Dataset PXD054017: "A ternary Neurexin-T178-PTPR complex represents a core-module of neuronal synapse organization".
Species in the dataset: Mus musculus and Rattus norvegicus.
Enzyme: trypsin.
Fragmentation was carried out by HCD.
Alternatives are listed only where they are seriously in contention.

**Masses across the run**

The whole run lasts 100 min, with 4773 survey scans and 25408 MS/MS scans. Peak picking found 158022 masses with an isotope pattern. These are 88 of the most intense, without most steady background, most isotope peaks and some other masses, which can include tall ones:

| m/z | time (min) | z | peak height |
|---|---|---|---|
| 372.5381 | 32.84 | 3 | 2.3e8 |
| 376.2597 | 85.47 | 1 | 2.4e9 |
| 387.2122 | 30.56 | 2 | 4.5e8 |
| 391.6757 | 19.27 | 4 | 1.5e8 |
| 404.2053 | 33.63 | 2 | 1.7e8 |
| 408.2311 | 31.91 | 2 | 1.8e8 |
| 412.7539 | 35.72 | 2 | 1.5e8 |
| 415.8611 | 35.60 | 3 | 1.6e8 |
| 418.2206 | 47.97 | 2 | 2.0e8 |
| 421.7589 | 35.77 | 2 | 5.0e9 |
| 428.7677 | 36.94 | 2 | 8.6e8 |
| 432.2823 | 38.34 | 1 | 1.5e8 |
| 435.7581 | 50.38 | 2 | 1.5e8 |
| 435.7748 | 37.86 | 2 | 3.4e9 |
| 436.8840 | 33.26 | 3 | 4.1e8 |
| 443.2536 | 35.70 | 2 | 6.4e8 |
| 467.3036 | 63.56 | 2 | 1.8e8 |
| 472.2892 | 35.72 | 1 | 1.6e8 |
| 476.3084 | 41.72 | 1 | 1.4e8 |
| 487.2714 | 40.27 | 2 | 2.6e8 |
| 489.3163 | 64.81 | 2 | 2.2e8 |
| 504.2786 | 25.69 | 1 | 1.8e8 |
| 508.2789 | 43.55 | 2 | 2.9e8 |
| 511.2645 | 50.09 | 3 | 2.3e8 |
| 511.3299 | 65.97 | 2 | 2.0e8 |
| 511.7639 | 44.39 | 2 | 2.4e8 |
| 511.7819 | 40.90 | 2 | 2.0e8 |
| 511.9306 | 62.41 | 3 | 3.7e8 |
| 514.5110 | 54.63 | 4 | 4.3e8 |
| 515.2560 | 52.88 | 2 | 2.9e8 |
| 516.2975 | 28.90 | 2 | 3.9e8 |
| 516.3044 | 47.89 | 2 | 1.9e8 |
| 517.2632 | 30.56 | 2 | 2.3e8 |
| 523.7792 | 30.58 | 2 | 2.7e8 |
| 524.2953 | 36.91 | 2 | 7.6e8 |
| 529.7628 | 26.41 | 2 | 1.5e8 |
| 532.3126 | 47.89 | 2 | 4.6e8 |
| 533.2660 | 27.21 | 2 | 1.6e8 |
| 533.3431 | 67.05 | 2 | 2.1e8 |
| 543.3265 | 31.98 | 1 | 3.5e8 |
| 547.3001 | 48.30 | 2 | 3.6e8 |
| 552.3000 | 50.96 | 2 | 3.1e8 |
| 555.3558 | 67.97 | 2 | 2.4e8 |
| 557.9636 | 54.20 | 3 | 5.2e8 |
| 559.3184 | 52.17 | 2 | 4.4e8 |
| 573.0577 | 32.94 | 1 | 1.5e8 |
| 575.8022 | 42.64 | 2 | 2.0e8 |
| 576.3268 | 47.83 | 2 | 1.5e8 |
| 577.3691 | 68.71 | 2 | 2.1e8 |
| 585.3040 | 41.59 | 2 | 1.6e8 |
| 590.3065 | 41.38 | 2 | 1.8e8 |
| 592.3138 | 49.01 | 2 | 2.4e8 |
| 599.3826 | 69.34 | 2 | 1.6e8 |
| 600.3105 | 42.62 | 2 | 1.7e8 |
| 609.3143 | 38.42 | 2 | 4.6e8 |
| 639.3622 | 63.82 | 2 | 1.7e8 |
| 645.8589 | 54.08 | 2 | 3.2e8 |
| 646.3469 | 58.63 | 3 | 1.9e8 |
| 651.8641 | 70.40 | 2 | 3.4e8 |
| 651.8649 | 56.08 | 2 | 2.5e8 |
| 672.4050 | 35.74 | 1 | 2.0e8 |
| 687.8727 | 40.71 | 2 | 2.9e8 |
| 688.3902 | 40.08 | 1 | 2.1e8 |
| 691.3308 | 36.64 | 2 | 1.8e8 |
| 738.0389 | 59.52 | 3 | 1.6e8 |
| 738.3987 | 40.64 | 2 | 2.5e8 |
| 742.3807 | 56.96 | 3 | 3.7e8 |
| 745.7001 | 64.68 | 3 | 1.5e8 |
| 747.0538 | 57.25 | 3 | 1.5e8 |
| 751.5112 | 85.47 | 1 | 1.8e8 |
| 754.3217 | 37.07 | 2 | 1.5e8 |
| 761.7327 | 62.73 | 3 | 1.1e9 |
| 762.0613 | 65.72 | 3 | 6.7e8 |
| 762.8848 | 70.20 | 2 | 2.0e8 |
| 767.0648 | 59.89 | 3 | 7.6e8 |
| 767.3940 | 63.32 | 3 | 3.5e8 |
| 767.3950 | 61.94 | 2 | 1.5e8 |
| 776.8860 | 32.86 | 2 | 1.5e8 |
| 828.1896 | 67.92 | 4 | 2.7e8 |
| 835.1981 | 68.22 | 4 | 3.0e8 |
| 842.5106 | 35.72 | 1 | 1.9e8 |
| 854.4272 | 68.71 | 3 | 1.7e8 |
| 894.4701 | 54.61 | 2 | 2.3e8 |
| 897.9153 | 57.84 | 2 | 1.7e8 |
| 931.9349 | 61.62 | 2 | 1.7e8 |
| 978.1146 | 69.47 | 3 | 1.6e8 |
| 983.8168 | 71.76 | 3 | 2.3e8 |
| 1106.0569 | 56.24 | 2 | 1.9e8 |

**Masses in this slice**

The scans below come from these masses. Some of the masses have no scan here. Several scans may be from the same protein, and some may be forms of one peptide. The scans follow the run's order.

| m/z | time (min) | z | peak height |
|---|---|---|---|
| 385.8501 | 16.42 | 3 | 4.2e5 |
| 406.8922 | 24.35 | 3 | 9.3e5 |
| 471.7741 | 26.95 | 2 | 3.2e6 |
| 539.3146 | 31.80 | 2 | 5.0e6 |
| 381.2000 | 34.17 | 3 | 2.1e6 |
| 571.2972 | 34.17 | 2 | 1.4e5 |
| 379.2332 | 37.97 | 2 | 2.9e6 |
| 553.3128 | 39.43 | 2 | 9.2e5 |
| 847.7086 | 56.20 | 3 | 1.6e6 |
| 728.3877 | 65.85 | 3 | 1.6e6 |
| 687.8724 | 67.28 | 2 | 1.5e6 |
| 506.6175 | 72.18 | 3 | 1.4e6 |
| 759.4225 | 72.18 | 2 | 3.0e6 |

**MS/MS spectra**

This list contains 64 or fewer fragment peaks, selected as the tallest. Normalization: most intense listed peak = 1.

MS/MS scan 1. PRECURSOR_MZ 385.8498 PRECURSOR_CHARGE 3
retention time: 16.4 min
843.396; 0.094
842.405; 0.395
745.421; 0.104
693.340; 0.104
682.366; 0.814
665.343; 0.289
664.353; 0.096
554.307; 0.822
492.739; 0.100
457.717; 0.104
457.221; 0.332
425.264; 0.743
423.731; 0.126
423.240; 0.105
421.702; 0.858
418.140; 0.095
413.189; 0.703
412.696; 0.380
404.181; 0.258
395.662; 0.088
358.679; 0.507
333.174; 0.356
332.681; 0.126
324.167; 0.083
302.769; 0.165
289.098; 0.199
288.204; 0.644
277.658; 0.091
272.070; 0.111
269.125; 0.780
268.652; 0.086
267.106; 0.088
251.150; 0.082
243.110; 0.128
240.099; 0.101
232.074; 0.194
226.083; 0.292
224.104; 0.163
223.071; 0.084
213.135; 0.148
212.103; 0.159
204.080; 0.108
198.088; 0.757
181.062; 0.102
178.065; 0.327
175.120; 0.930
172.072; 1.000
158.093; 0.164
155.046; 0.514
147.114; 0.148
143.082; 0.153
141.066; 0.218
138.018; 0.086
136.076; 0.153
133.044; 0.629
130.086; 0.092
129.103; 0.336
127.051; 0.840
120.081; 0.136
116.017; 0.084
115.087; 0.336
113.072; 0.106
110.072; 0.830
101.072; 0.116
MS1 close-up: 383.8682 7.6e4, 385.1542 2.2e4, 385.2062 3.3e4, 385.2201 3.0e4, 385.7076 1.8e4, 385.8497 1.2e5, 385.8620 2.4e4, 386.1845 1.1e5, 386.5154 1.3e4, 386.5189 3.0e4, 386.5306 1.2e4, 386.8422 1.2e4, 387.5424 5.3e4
Labelled peaks: [(175.120, "y1"), (288.204, "y2"), (425.264, "y3"), (213.135, "y3++"), (554.307, "y4"), (277.658, "y4++"), (682.366, "y5"), (842.405, "y6"), (421.702, "y6++"), (457.221, "y7++"), (492.739, "y8++"), (172.072, "b2"), (243.110, "b3"), (158.093, "y1-NH3"), (268.652, "y4-H2O++"), (664.353, "y5-H2O"), (665.343, "y5-NH3"), (332.681, "y5-H2O++"), (333.174, "y5-NH3++"), (412.696, "y6-H2O++"), (413.189, "y6-NH3++"), (155.046, "b2-NH3"), (226.083, "b3-NH3"), (115.087, "internal AA-CO"), (143.082, "internal AA"), (204.080, "internal AC(cam)-CO"), (232.074, "internal AC(cam)"), (251.150, "internal HL"), (289.098, "internal C(cam)Q"), (418.140, "internal C(cam)QE"), (101.072, "immonium Q"), (110.072, "immonium H"), (133.044, "immonium C(cam)")]
Rank 1: GNAAC(cam)QEHLR
Chance of being right: 99%
Protein: Bifunctional glutamate/proline--tRNA ligase (Eprs1, A0A8I6GJ92, Rattus norvegicus)

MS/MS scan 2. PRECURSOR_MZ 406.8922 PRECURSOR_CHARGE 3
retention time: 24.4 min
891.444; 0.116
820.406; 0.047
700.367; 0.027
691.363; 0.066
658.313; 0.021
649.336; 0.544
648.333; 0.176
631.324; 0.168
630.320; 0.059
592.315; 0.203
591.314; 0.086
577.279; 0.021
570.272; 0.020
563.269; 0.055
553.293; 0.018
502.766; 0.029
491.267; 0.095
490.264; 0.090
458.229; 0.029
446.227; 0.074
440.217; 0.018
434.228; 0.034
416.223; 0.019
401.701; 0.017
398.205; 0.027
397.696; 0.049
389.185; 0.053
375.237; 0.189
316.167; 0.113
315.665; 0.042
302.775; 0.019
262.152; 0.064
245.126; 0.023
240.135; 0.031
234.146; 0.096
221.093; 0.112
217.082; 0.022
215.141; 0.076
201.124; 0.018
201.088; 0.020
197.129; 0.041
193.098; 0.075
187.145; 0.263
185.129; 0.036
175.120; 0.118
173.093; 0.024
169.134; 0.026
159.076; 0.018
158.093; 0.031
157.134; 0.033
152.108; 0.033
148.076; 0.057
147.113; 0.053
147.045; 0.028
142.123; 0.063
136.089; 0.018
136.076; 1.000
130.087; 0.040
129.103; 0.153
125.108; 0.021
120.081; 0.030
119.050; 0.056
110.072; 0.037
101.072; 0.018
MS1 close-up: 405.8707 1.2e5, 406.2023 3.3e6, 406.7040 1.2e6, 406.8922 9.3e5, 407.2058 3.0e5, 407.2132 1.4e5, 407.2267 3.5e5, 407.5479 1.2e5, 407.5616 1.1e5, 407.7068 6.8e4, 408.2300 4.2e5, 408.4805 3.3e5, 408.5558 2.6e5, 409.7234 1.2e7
Labelled peaks: [(147.113, "y1"), (234.146, "y2"), (434.228, "y4"), (563.269, "y5"), (691.363, "y6"), (820.406, "y7"), (891.444, "y8"), (446.227, "y8++"), (502.766, "y9++"), (553.293, "y10++"), (215.141, "b2"), (129.103, "y1-H2O"), (130.087, "y1-NH3"), (173.093, "y3-H2O++"), (401.701, "y7-H2O++"), (197.129, "b2-H2O"), (187.145, "a2")]
Rank 1: LTIAEKEAESK
Chance of being right: 99%
Protein: Bifunctional glutamate/proline--tRNA ligase (Eprs1, A0A8I6GJ92, Rattus norvegicus)
Likely also present: YGTDLSR (2+), giving y1 175.120, b2 221.093, y2 262.152, y3 375.237, y4 490.264, y5 591.314, y6 648.333

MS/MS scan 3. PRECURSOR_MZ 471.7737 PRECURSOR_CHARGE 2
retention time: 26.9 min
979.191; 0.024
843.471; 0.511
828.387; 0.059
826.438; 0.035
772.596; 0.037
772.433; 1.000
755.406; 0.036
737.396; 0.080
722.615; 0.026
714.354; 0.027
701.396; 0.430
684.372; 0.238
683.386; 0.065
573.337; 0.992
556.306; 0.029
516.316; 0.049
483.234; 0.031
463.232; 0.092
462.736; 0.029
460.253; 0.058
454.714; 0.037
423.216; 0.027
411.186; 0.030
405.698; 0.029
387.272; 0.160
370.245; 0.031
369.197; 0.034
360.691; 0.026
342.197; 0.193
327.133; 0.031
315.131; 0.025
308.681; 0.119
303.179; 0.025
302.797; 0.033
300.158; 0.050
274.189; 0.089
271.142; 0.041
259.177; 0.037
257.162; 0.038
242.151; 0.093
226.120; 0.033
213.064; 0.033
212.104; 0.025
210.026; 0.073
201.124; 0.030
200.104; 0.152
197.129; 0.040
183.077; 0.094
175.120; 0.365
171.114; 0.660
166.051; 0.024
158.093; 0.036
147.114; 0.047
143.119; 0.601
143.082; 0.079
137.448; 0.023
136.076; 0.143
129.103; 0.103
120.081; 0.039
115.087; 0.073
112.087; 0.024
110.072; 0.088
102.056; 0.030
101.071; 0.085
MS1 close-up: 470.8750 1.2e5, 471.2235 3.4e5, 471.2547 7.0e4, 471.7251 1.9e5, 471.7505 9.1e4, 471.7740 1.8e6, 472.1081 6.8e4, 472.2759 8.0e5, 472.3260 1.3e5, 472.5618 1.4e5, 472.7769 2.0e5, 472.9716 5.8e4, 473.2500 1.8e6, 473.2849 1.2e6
Labelled peaks: [(175.120, "y1"), (274.189, "y2"), (387.272, "y3"), (516.316, "y4"), (573.337, "y5"), (701.396, "y6"), (772.433, "y7"), (843.471, "y8"), (171.114, "b2"), (242.151, "b3"), (158.093, "y1-NH3"), (257.162, "y2-NH3"), (370.245, "y3-NH3"), (556.306, "y5-NH3"), (683.386, "y6-H2O"), (684.372, "y6-NH3"), (342.197, "y6-H2O++"), (755.406, "y7-NH3"), (826.438, "y8-NH3"), (143.119, "a2"), (115.087, "internal AA-CO"), (143.082, "internal AA"), (200.104, "internal AQ"), (271.142, "internal AAQ"), (300.158, "internal GEL"), (315.131, "internal QGE"), (101.071, "immonium Q"), (102.056, "immonium E"), (112.087, "immonium R-NH3")]
Rank 1: VAAQGELVR
Chance of being right: 99%
Protein: Bifunctional glutamate/proline--tRNA ligase (Eprs1, A0A8I6GJ92, Rattus norvegicus)

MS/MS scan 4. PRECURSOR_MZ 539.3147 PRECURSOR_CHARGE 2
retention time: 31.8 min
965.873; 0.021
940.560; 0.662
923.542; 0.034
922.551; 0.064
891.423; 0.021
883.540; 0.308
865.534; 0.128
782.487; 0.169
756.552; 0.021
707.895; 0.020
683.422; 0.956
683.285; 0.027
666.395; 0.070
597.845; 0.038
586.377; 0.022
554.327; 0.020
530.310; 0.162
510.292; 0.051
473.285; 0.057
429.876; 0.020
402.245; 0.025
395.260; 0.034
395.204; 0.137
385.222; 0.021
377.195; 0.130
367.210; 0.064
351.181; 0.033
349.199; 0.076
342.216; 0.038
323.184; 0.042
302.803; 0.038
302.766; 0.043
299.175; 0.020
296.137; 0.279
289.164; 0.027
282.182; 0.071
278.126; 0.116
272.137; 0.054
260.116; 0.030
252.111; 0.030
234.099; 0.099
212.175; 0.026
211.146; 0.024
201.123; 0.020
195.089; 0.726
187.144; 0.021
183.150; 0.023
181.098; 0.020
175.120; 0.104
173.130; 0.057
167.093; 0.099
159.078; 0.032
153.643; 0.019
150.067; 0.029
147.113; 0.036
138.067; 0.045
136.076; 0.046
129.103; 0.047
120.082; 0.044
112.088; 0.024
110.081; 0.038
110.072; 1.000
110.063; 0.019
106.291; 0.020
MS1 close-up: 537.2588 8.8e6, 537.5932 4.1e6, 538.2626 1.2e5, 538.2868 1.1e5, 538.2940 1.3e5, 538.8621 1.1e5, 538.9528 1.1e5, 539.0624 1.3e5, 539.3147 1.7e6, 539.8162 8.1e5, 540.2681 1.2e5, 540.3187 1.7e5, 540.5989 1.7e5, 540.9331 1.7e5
Labelled peaks: [(175.120, "y1"), (289.164, "y2"), (402.245, "y3"), (473.285, "y4"), (683.422, "y6"), (342.216, "y6++"), (782.487, "y7"), (883.540, "y8"), (940.560, "y9"), (195.089, "b2"), (296.137, "b3"), (395.204, "b4"), (272.137, "y2-NH3"), (385.222, "y3-NH3"), (666.395, "y6-NH3"), (865.534, "y8-H2O"), (922.551, "y9-H2O"), (923.542, "y9-NH3"), (278.126, "b3-H2O"), (377.195, "b4-H2O"), (167.093, "a2"), (367.210, "a4"), (530.310, "prec-H2O++"), (159.078, "internal GT"), (173.130, "internal TV-CO"), (183.150, "internal PI-CO"), (201.123, "internal TV"), (211.146, "internal PI"), (282.182, "internal PIA"), (299.175, "internal AIN"), (110.072, "immonium H"), (112.088, "immonium R-NH3")]
Rank 1: HGTVPIAINR
Chance of being right: 99%
Protein: RCG47633, isoform CRA_c (rCG_47633, A6HZH7, Rattus norvegicus)

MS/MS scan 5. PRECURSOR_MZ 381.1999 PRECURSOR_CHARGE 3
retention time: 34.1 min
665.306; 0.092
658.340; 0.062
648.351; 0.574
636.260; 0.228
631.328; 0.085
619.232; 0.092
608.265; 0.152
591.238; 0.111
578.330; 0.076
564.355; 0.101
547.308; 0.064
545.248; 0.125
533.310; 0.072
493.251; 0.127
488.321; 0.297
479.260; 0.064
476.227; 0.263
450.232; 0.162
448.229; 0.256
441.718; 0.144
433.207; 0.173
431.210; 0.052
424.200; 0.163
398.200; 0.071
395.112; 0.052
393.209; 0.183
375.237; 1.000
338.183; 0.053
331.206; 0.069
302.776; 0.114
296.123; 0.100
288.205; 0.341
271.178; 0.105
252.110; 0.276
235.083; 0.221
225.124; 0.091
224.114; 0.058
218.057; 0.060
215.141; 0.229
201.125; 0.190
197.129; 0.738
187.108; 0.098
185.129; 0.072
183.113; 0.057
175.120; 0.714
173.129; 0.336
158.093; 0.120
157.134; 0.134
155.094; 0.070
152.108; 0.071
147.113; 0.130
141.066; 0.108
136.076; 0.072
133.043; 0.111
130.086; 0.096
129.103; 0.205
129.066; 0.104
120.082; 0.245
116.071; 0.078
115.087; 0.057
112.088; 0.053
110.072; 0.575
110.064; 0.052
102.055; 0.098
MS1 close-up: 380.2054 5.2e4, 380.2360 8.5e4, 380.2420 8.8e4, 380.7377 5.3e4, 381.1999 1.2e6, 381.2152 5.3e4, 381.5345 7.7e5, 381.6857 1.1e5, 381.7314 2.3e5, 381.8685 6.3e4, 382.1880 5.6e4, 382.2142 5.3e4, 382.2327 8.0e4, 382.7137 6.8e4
Labelled peaks: [(175.120, "y1"), (288.205, "y2"), (375.237, "y3"), (488.321, "y4"), (648.351, "y5"), (393.209, "y6++"), (450.232, "y7++"), (338.183, "y8+++"), (158.093, "y1-NH3"), (271.178, "y2-NH3"), (631.328, "y5-NH3"), (441.718, "y7-NH3++"), (225.124, "b2-H2O"), (476.227, "b4-H2O"), (636.260, "b5-H2O"), (102.055, "a1"), (215.141, "a2"), (173.129, "internal LS-CO"), (183.113, "internal LS-H2O"), (201.125, "internal LS"), (224.114, "internal NH-CO"), (252.110, "internal NH"), (110.072, "immonium H"), (112.088, "immonium R-NH3"), (133.043, "immonium C(cam)")]
Rank 1: ELNHC(cam)LSLR
Chance of being right: 99%
Protein: Bifunctional glutamate/proline--tRNA ligase (Eprs1, A0A8I6GJ92, Rattus norvegicus)

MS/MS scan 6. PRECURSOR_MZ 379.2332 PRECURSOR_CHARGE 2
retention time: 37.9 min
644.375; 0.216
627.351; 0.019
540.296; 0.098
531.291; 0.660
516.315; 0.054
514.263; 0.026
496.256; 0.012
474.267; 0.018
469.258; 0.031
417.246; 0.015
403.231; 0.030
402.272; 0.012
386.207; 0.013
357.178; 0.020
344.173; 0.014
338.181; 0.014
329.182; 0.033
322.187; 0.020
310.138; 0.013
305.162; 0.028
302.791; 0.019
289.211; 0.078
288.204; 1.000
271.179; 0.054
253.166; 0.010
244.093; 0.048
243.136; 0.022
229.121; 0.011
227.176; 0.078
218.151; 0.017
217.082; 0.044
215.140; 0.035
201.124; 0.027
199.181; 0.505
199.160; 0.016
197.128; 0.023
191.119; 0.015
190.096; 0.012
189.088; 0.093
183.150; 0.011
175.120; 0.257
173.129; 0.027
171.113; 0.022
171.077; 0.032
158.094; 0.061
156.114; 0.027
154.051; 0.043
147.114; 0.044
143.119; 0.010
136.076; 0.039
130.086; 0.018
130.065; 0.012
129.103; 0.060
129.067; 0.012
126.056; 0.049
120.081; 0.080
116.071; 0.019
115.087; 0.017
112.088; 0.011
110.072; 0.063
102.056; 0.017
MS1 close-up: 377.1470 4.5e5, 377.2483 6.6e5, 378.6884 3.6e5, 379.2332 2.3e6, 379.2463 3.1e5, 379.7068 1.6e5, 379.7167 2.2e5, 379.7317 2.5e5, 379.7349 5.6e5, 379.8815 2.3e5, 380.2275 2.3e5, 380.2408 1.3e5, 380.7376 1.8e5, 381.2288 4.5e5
Labelled peaks: [(175.120, "y1"), (288.204, "y2"), (403.231, "y3"), (474.267, "y4"), (531.291, "y5"), (644.375, "y6"), (227.176, "b2"), (158.094, "y1-NH3"), (271.179, "y2-NH3"), (386.207, "y3-NH3"), (514.263, "y5-NH3"), (627.351, "y6-NH3"), (199.181, "a2"), (129.067, "internal GA"), (143.119, "internal LG-CO"), (171.113, "internal LG"), (201.124, "internal DI-CO"), (229.121, "internal DI"), (244.093, "internal GAD"), (357.178, "internal LGAD"), (112.088, "immonium R-NH3")]
Rank 1: LLGADIR
Chance of being right: 95%
Other contenders: ILGADLR (confidence 5%)
I/L variants: identical fragment masses.
Protein: Bifunctional glutamate/proline--tRNA ligase (Eprs1, A0A8I6GJ92, Rattus norvegicus) (or a close relative)

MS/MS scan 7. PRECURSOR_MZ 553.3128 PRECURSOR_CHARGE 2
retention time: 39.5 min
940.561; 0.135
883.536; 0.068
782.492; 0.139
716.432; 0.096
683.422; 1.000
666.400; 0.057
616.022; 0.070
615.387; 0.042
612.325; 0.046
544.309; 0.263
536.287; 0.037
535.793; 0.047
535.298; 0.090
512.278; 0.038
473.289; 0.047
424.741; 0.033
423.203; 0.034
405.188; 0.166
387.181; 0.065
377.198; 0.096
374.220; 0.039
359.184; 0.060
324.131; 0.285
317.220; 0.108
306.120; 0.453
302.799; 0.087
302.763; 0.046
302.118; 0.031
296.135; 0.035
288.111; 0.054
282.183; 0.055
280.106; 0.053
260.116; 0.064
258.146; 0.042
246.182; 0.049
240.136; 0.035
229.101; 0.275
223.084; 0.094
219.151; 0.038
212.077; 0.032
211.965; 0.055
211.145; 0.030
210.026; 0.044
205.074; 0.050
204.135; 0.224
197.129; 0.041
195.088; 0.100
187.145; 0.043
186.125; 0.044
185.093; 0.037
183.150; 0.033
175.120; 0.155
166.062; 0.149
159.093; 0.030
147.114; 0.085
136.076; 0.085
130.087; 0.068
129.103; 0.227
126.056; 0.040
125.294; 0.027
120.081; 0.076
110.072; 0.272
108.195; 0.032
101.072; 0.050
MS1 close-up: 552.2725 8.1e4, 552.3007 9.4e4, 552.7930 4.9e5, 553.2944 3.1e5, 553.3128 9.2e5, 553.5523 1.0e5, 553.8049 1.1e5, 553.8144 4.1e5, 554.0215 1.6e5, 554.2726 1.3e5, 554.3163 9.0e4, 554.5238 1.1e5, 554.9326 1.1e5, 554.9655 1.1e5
Relative to scan 4, the neutral mass is about 28.00 Da heavier. Shared peaks include that scan's y1, y4, y6, y7, y8 and y9. Shifted by that mass: that scan's b2 to 223.084, b3 to 324.131, b4 to 423.203.
Labelled peaks: [(175.120, "y1"), (473.289, "y4"), (683.422, "y6"), (782.492, "y7"), (883.536, "y8"), (940.561, "y9"), (166.062, "b1"), (223.084, "b2"), (324.131, "b3"), (423.203, "b4"), (666.400, "y6-NH3"), (205.074, "b2-H2O"), (306.120, "b3-H2O"), (405.188, "b4-H2O"), (195.088, "a2"), (296.135, "a3"), (544.309, "prec-H2O++"), (183.150, "internal PI-CO"), (197.129, "internal VP"), (211.145, "internal PI"), (240.136, "internal GTV-H2O"), (258.146, "internal GTV"), (282.183, "internal PIA"), (110.072, "immonium H")]
Rank 1: (fo)-HGTVPIAINR
Chance of being right: 90%
Protein: RCG47633, isoform CRA_c (rCG_47633, A6HZH7, Rattus norvegicus)

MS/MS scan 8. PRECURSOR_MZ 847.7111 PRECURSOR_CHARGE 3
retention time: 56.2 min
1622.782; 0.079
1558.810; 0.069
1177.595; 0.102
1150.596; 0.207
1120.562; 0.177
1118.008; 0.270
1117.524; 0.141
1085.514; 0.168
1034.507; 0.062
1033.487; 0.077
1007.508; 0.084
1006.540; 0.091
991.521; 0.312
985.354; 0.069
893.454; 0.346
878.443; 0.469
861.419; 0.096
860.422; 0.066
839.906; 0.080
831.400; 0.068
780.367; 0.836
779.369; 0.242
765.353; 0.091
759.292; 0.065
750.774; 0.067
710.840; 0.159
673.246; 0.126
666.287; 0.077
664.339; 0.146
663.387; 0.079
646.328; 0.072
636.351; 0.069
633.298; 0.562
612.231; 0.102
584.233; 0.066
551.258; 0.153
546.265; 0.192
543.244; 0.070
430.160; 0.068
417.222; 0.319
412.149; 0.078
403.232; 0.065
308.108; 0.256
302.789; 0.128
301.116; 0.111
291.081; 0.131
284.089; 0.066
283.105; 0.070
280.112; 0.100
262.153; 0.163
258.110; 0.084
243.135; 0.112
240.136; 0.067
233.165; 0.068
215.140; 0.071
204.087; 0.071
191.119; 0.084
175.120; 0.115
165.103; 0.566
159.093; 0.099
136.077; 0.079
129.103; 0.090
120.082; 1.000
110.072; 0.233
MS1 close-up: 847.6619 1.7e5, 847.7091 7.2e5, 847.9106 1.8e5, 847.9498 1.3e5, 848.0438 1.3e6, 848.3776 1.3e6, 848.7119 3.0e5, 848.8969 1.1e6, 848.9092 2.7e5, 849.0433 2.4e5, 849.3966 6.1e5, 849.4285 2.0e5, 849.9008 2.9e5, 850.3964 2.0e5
Labelled peaks: [(175.120, "y1"), (417.222, "y5"), (546.265, "y6"), (633.298, "y7"), (780.367, "y8"), (893.454, "y9"), (1006.540, "y10"), (1150.596, "y12"), (1622.782, "y16"), (1117.524, "y21++"), (308.108, "b2"), (1085.514, "y21-CH4SO++"), (759.292, "b13-H2O++"), (280.112, "a2"), (110.072, "immonium H"), (120.082, "immonium F")]
Rank 1: FC(cam)SEEEHPM(ox)EVGSLLFSEGGAGR
Chance of being right: 90%
Protein: RCG47633, isoform CRA_c (rCG_47633, A6HZH7, Rattus norvegicus)

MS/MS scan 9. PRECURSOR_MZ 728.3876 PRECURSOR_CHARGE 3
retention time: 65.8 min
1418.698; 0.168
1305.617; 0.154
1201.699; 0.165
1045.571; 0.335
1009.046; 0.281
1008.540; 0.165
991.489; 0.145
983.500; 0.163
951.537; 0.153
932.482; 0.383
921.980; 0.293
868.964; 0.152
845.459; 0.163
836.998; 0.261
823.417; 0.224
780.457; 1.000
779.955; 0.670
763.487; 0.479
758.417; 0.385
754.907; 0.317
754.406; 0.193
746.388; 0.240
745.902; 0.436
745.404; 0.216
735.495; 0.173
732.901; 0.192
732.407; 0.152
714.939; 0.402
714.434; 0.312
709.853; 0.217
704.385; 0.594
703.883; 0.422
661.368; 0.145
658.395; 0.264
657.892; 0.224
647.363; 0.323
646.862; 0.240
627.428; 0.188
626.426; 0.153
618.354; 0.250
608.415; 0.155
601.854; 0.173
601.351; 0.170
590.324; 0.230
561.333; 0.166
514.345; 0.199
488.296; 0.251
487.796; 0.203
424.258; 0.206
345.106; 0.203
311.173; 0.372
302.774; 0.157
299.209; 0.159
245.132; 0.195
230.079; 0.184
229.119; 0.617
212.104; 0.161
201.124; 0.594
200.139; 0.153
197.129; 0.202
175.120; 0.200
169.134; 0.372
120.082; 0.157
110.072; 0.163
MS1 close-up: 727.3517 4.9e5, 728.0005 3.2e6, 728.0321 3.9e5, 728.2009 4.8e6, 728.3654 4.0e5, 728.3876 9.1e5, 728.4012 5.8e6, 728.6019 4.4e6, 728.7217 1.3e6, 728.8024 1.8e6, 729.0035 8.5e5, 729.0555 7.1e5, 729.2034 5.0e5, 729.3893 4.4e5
Labelled peaks: [(175.120, "y1"), (991.489, "y8"), (1305.617, "y11"), (1418.698, "y12"), (709.853, "y12++"), (823.417, "y14++"), (229.119, "b2"), (201.124, "a2")]
Rank 1: EVIPVNILDAQEEMKEVAR
Chance of being right: 90%
Protein: Bifunctional glutamate/proline--tRNA ligase (Eprs1, A0A8I6GJ92, Rattus norvegicus)

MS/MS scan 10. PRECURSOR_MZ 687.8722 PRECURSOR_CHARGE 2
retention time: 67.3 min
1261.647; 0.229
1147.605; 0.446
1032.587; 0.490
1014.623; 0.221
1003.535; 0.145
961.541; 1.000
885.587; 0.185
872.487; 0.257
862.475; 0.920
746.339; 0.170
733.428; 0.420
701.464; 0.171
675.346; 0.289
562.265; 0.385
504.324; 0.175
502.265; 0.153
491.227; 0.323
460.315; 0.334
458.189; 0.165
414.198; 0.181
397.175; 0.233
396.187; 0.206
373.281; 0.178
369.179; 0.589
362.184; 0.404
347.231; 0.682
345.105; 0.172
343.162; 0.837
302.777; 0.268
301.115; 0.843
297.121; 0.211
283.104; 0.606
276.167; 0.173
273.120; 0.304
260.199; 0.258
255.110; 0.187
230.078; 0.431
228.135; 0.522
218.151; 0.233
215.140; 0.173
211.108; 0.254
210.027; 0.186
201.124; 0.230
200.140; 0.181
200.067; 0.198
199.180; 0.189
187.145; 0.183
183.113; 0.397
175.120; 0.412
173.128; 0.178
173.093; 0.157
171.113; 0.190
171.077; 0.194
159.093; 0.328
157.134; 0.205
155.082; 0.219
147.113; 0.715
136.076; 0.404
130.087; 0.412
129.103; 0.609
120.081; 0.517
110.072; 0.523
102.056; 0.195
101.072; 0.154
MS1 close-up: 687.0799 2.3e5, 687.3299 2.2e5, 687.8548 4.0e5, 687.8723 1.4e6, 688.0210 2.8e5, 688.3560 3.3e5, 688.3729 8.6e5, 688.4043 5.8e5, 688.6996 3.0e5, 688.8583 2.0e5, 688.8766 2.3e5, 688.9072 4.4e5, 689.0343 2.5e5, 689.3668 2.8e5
Labelled peaks: [(147.113, "y1"), (260.199, "y2"), (347.231, "y3"), (460.315, "y4"), (733.428, "y6"), (862.475, "y7"), (961.541, "y8"), (1032.587, "y9"), (1147.605, "y10"), (1261.647, "y11"), (228.135, "b2"), (343.162, "b3"), (414.198, "b4"), (129.103, "y1-H2O"), (130.087, "y1-NH3"), (211.108, "b2-NH3"), (396.187, "b4-H2O"), (397.175, "b4-NH3"), (200.140, "a2"), (301.115, "internal NDA"), (102.056, "immonium E")]
Rank 1: INDAVEC(cam)LLSLK
Chance of being right: 99%
Protein: Bifunctional glutamate/proline--tRNA ligase (Eprs1, A0A8I6GJ92, Rattus norvegicus)

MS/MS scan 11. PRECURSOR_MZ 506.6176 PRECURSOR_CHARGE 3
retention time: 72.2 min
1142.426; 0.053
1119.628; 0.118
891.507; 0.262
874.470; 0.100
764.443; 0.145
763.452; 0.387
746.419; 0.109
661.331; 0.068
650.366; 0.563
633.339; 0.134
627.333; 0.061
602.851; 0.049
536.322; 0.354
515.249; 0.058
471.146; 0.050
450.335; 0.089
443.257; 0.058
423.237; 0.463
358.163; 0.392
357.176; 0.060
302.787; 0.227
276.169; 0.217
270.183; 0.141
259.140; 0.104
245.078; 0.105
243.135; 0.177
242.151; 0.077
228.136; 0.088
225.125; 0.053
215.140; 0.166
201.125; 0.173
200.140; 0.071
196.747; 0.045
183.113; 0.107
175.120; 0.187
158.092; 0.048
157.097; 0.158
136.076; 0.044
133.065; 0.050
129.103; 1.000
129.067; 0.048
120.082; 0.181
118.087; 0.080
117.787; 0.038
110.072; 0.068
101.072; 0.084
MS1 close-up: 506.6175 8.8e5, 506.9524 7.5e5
Labelled peaks: [(175.120, "y1"), (276.169, "y2"), (423.237, "y3"), (536.322, "y4"), (650.366, "y5"), (763.452, "y6"), (891.507, "y7"), (1119.628, "y9"), (157.097, "b2"), (270.183, "b3"), (627.333, "b6"), (158.092, "y1-NH3"), (259.140, "y2-NH3"), (633.339, "y5-NH3"), (746.419, "y6-NH3"), (129.103, "a2"), (200.140, "internal LN-CO"), (215.140, "internal LE-CO"), (225.125, "internal LE-H2O"), (228.136, "internal LN"), (242.151, "internal IQ"), (243.135, "internal LE"), (245.078, "internal ED"), (357.176, "internal DIQ"), (358.163, "internal LED"), (101.072, "immonium Q"), (120.082, "immonium F")]
Rank 1: GVLEDIQLNLFTR
Chance of being right: 99%
Protein: Bifunctional glutamate/proline--tRNA ligase (Eprs1, A0A8I6GJ92, Rattus norvegicus)

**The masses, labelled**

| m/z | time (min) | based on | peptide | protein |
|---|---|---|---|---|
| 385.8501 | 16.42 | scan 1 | GNAAC(cam)QEHLR | Eprs1 |
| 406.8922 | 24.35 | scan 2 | LTIAEKEAESK | Eprs1 |
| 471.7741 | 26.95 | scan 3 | VAAQGELVR | Eprs1 |
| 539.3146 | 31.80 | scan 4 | HGTVPIAINR | RCG47633, isoform CRA_c (A6HZH7) |
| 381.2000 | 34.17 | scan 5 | ELNHC(cam)LSLR | Eprs1 |
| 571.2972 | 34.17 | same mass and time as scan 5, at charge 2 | ELNHC(cam)LSLR | Eprs1 |
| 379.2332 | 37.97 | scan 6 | LLGADIR | Eprs1 (or a close relative) |
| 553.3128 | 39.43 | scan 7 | (fo)-HGTVPIAINR | RCG47633, isoform CRA_c (A6HZH7) |
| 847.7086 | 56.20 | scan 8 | FC(cam)SEEEHPM(ox)EVGSLLFSEGGAGR | RCG47633, isoform CRA_c (A6HZH7) |
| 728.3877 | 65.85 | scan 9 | EVIPVNILDAQEEMKEVAR | Eprs1 |
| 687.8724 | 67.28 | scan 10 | INDAVEC(cam)LLSLK | Eprs1 |
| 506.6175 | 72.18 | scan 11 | GVLEDIQLNLFTR | Eprs1 |
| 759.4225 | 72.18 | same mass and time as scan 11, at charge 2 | GVLEDIQLNLFTR | Eprs1 |

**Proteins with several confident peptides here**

- Scans 1, 2, 3, 5, 6, 9, 10 and 11: 8 peptides of Bifunctional glutamate/proline--tRNA ligase (Eprs1, A0A8I6GJ92, Rattus norvegicus). These scans cover residues 101-109, 130-139, 521-539, 837-845, 857-868, 1341-1347, 1397-1407 and 1410-1422 of its 1519 residues. 1 of the peptides could also come from a close relative.
- Scans 4, 7 and 8: 2 peptides of RCG47633, isoform CRA_c (rCG_47633, A6HZH7, Rattus norvegicus). These scans cover residues 240-262 and 1116-1125 of its 1437 residues.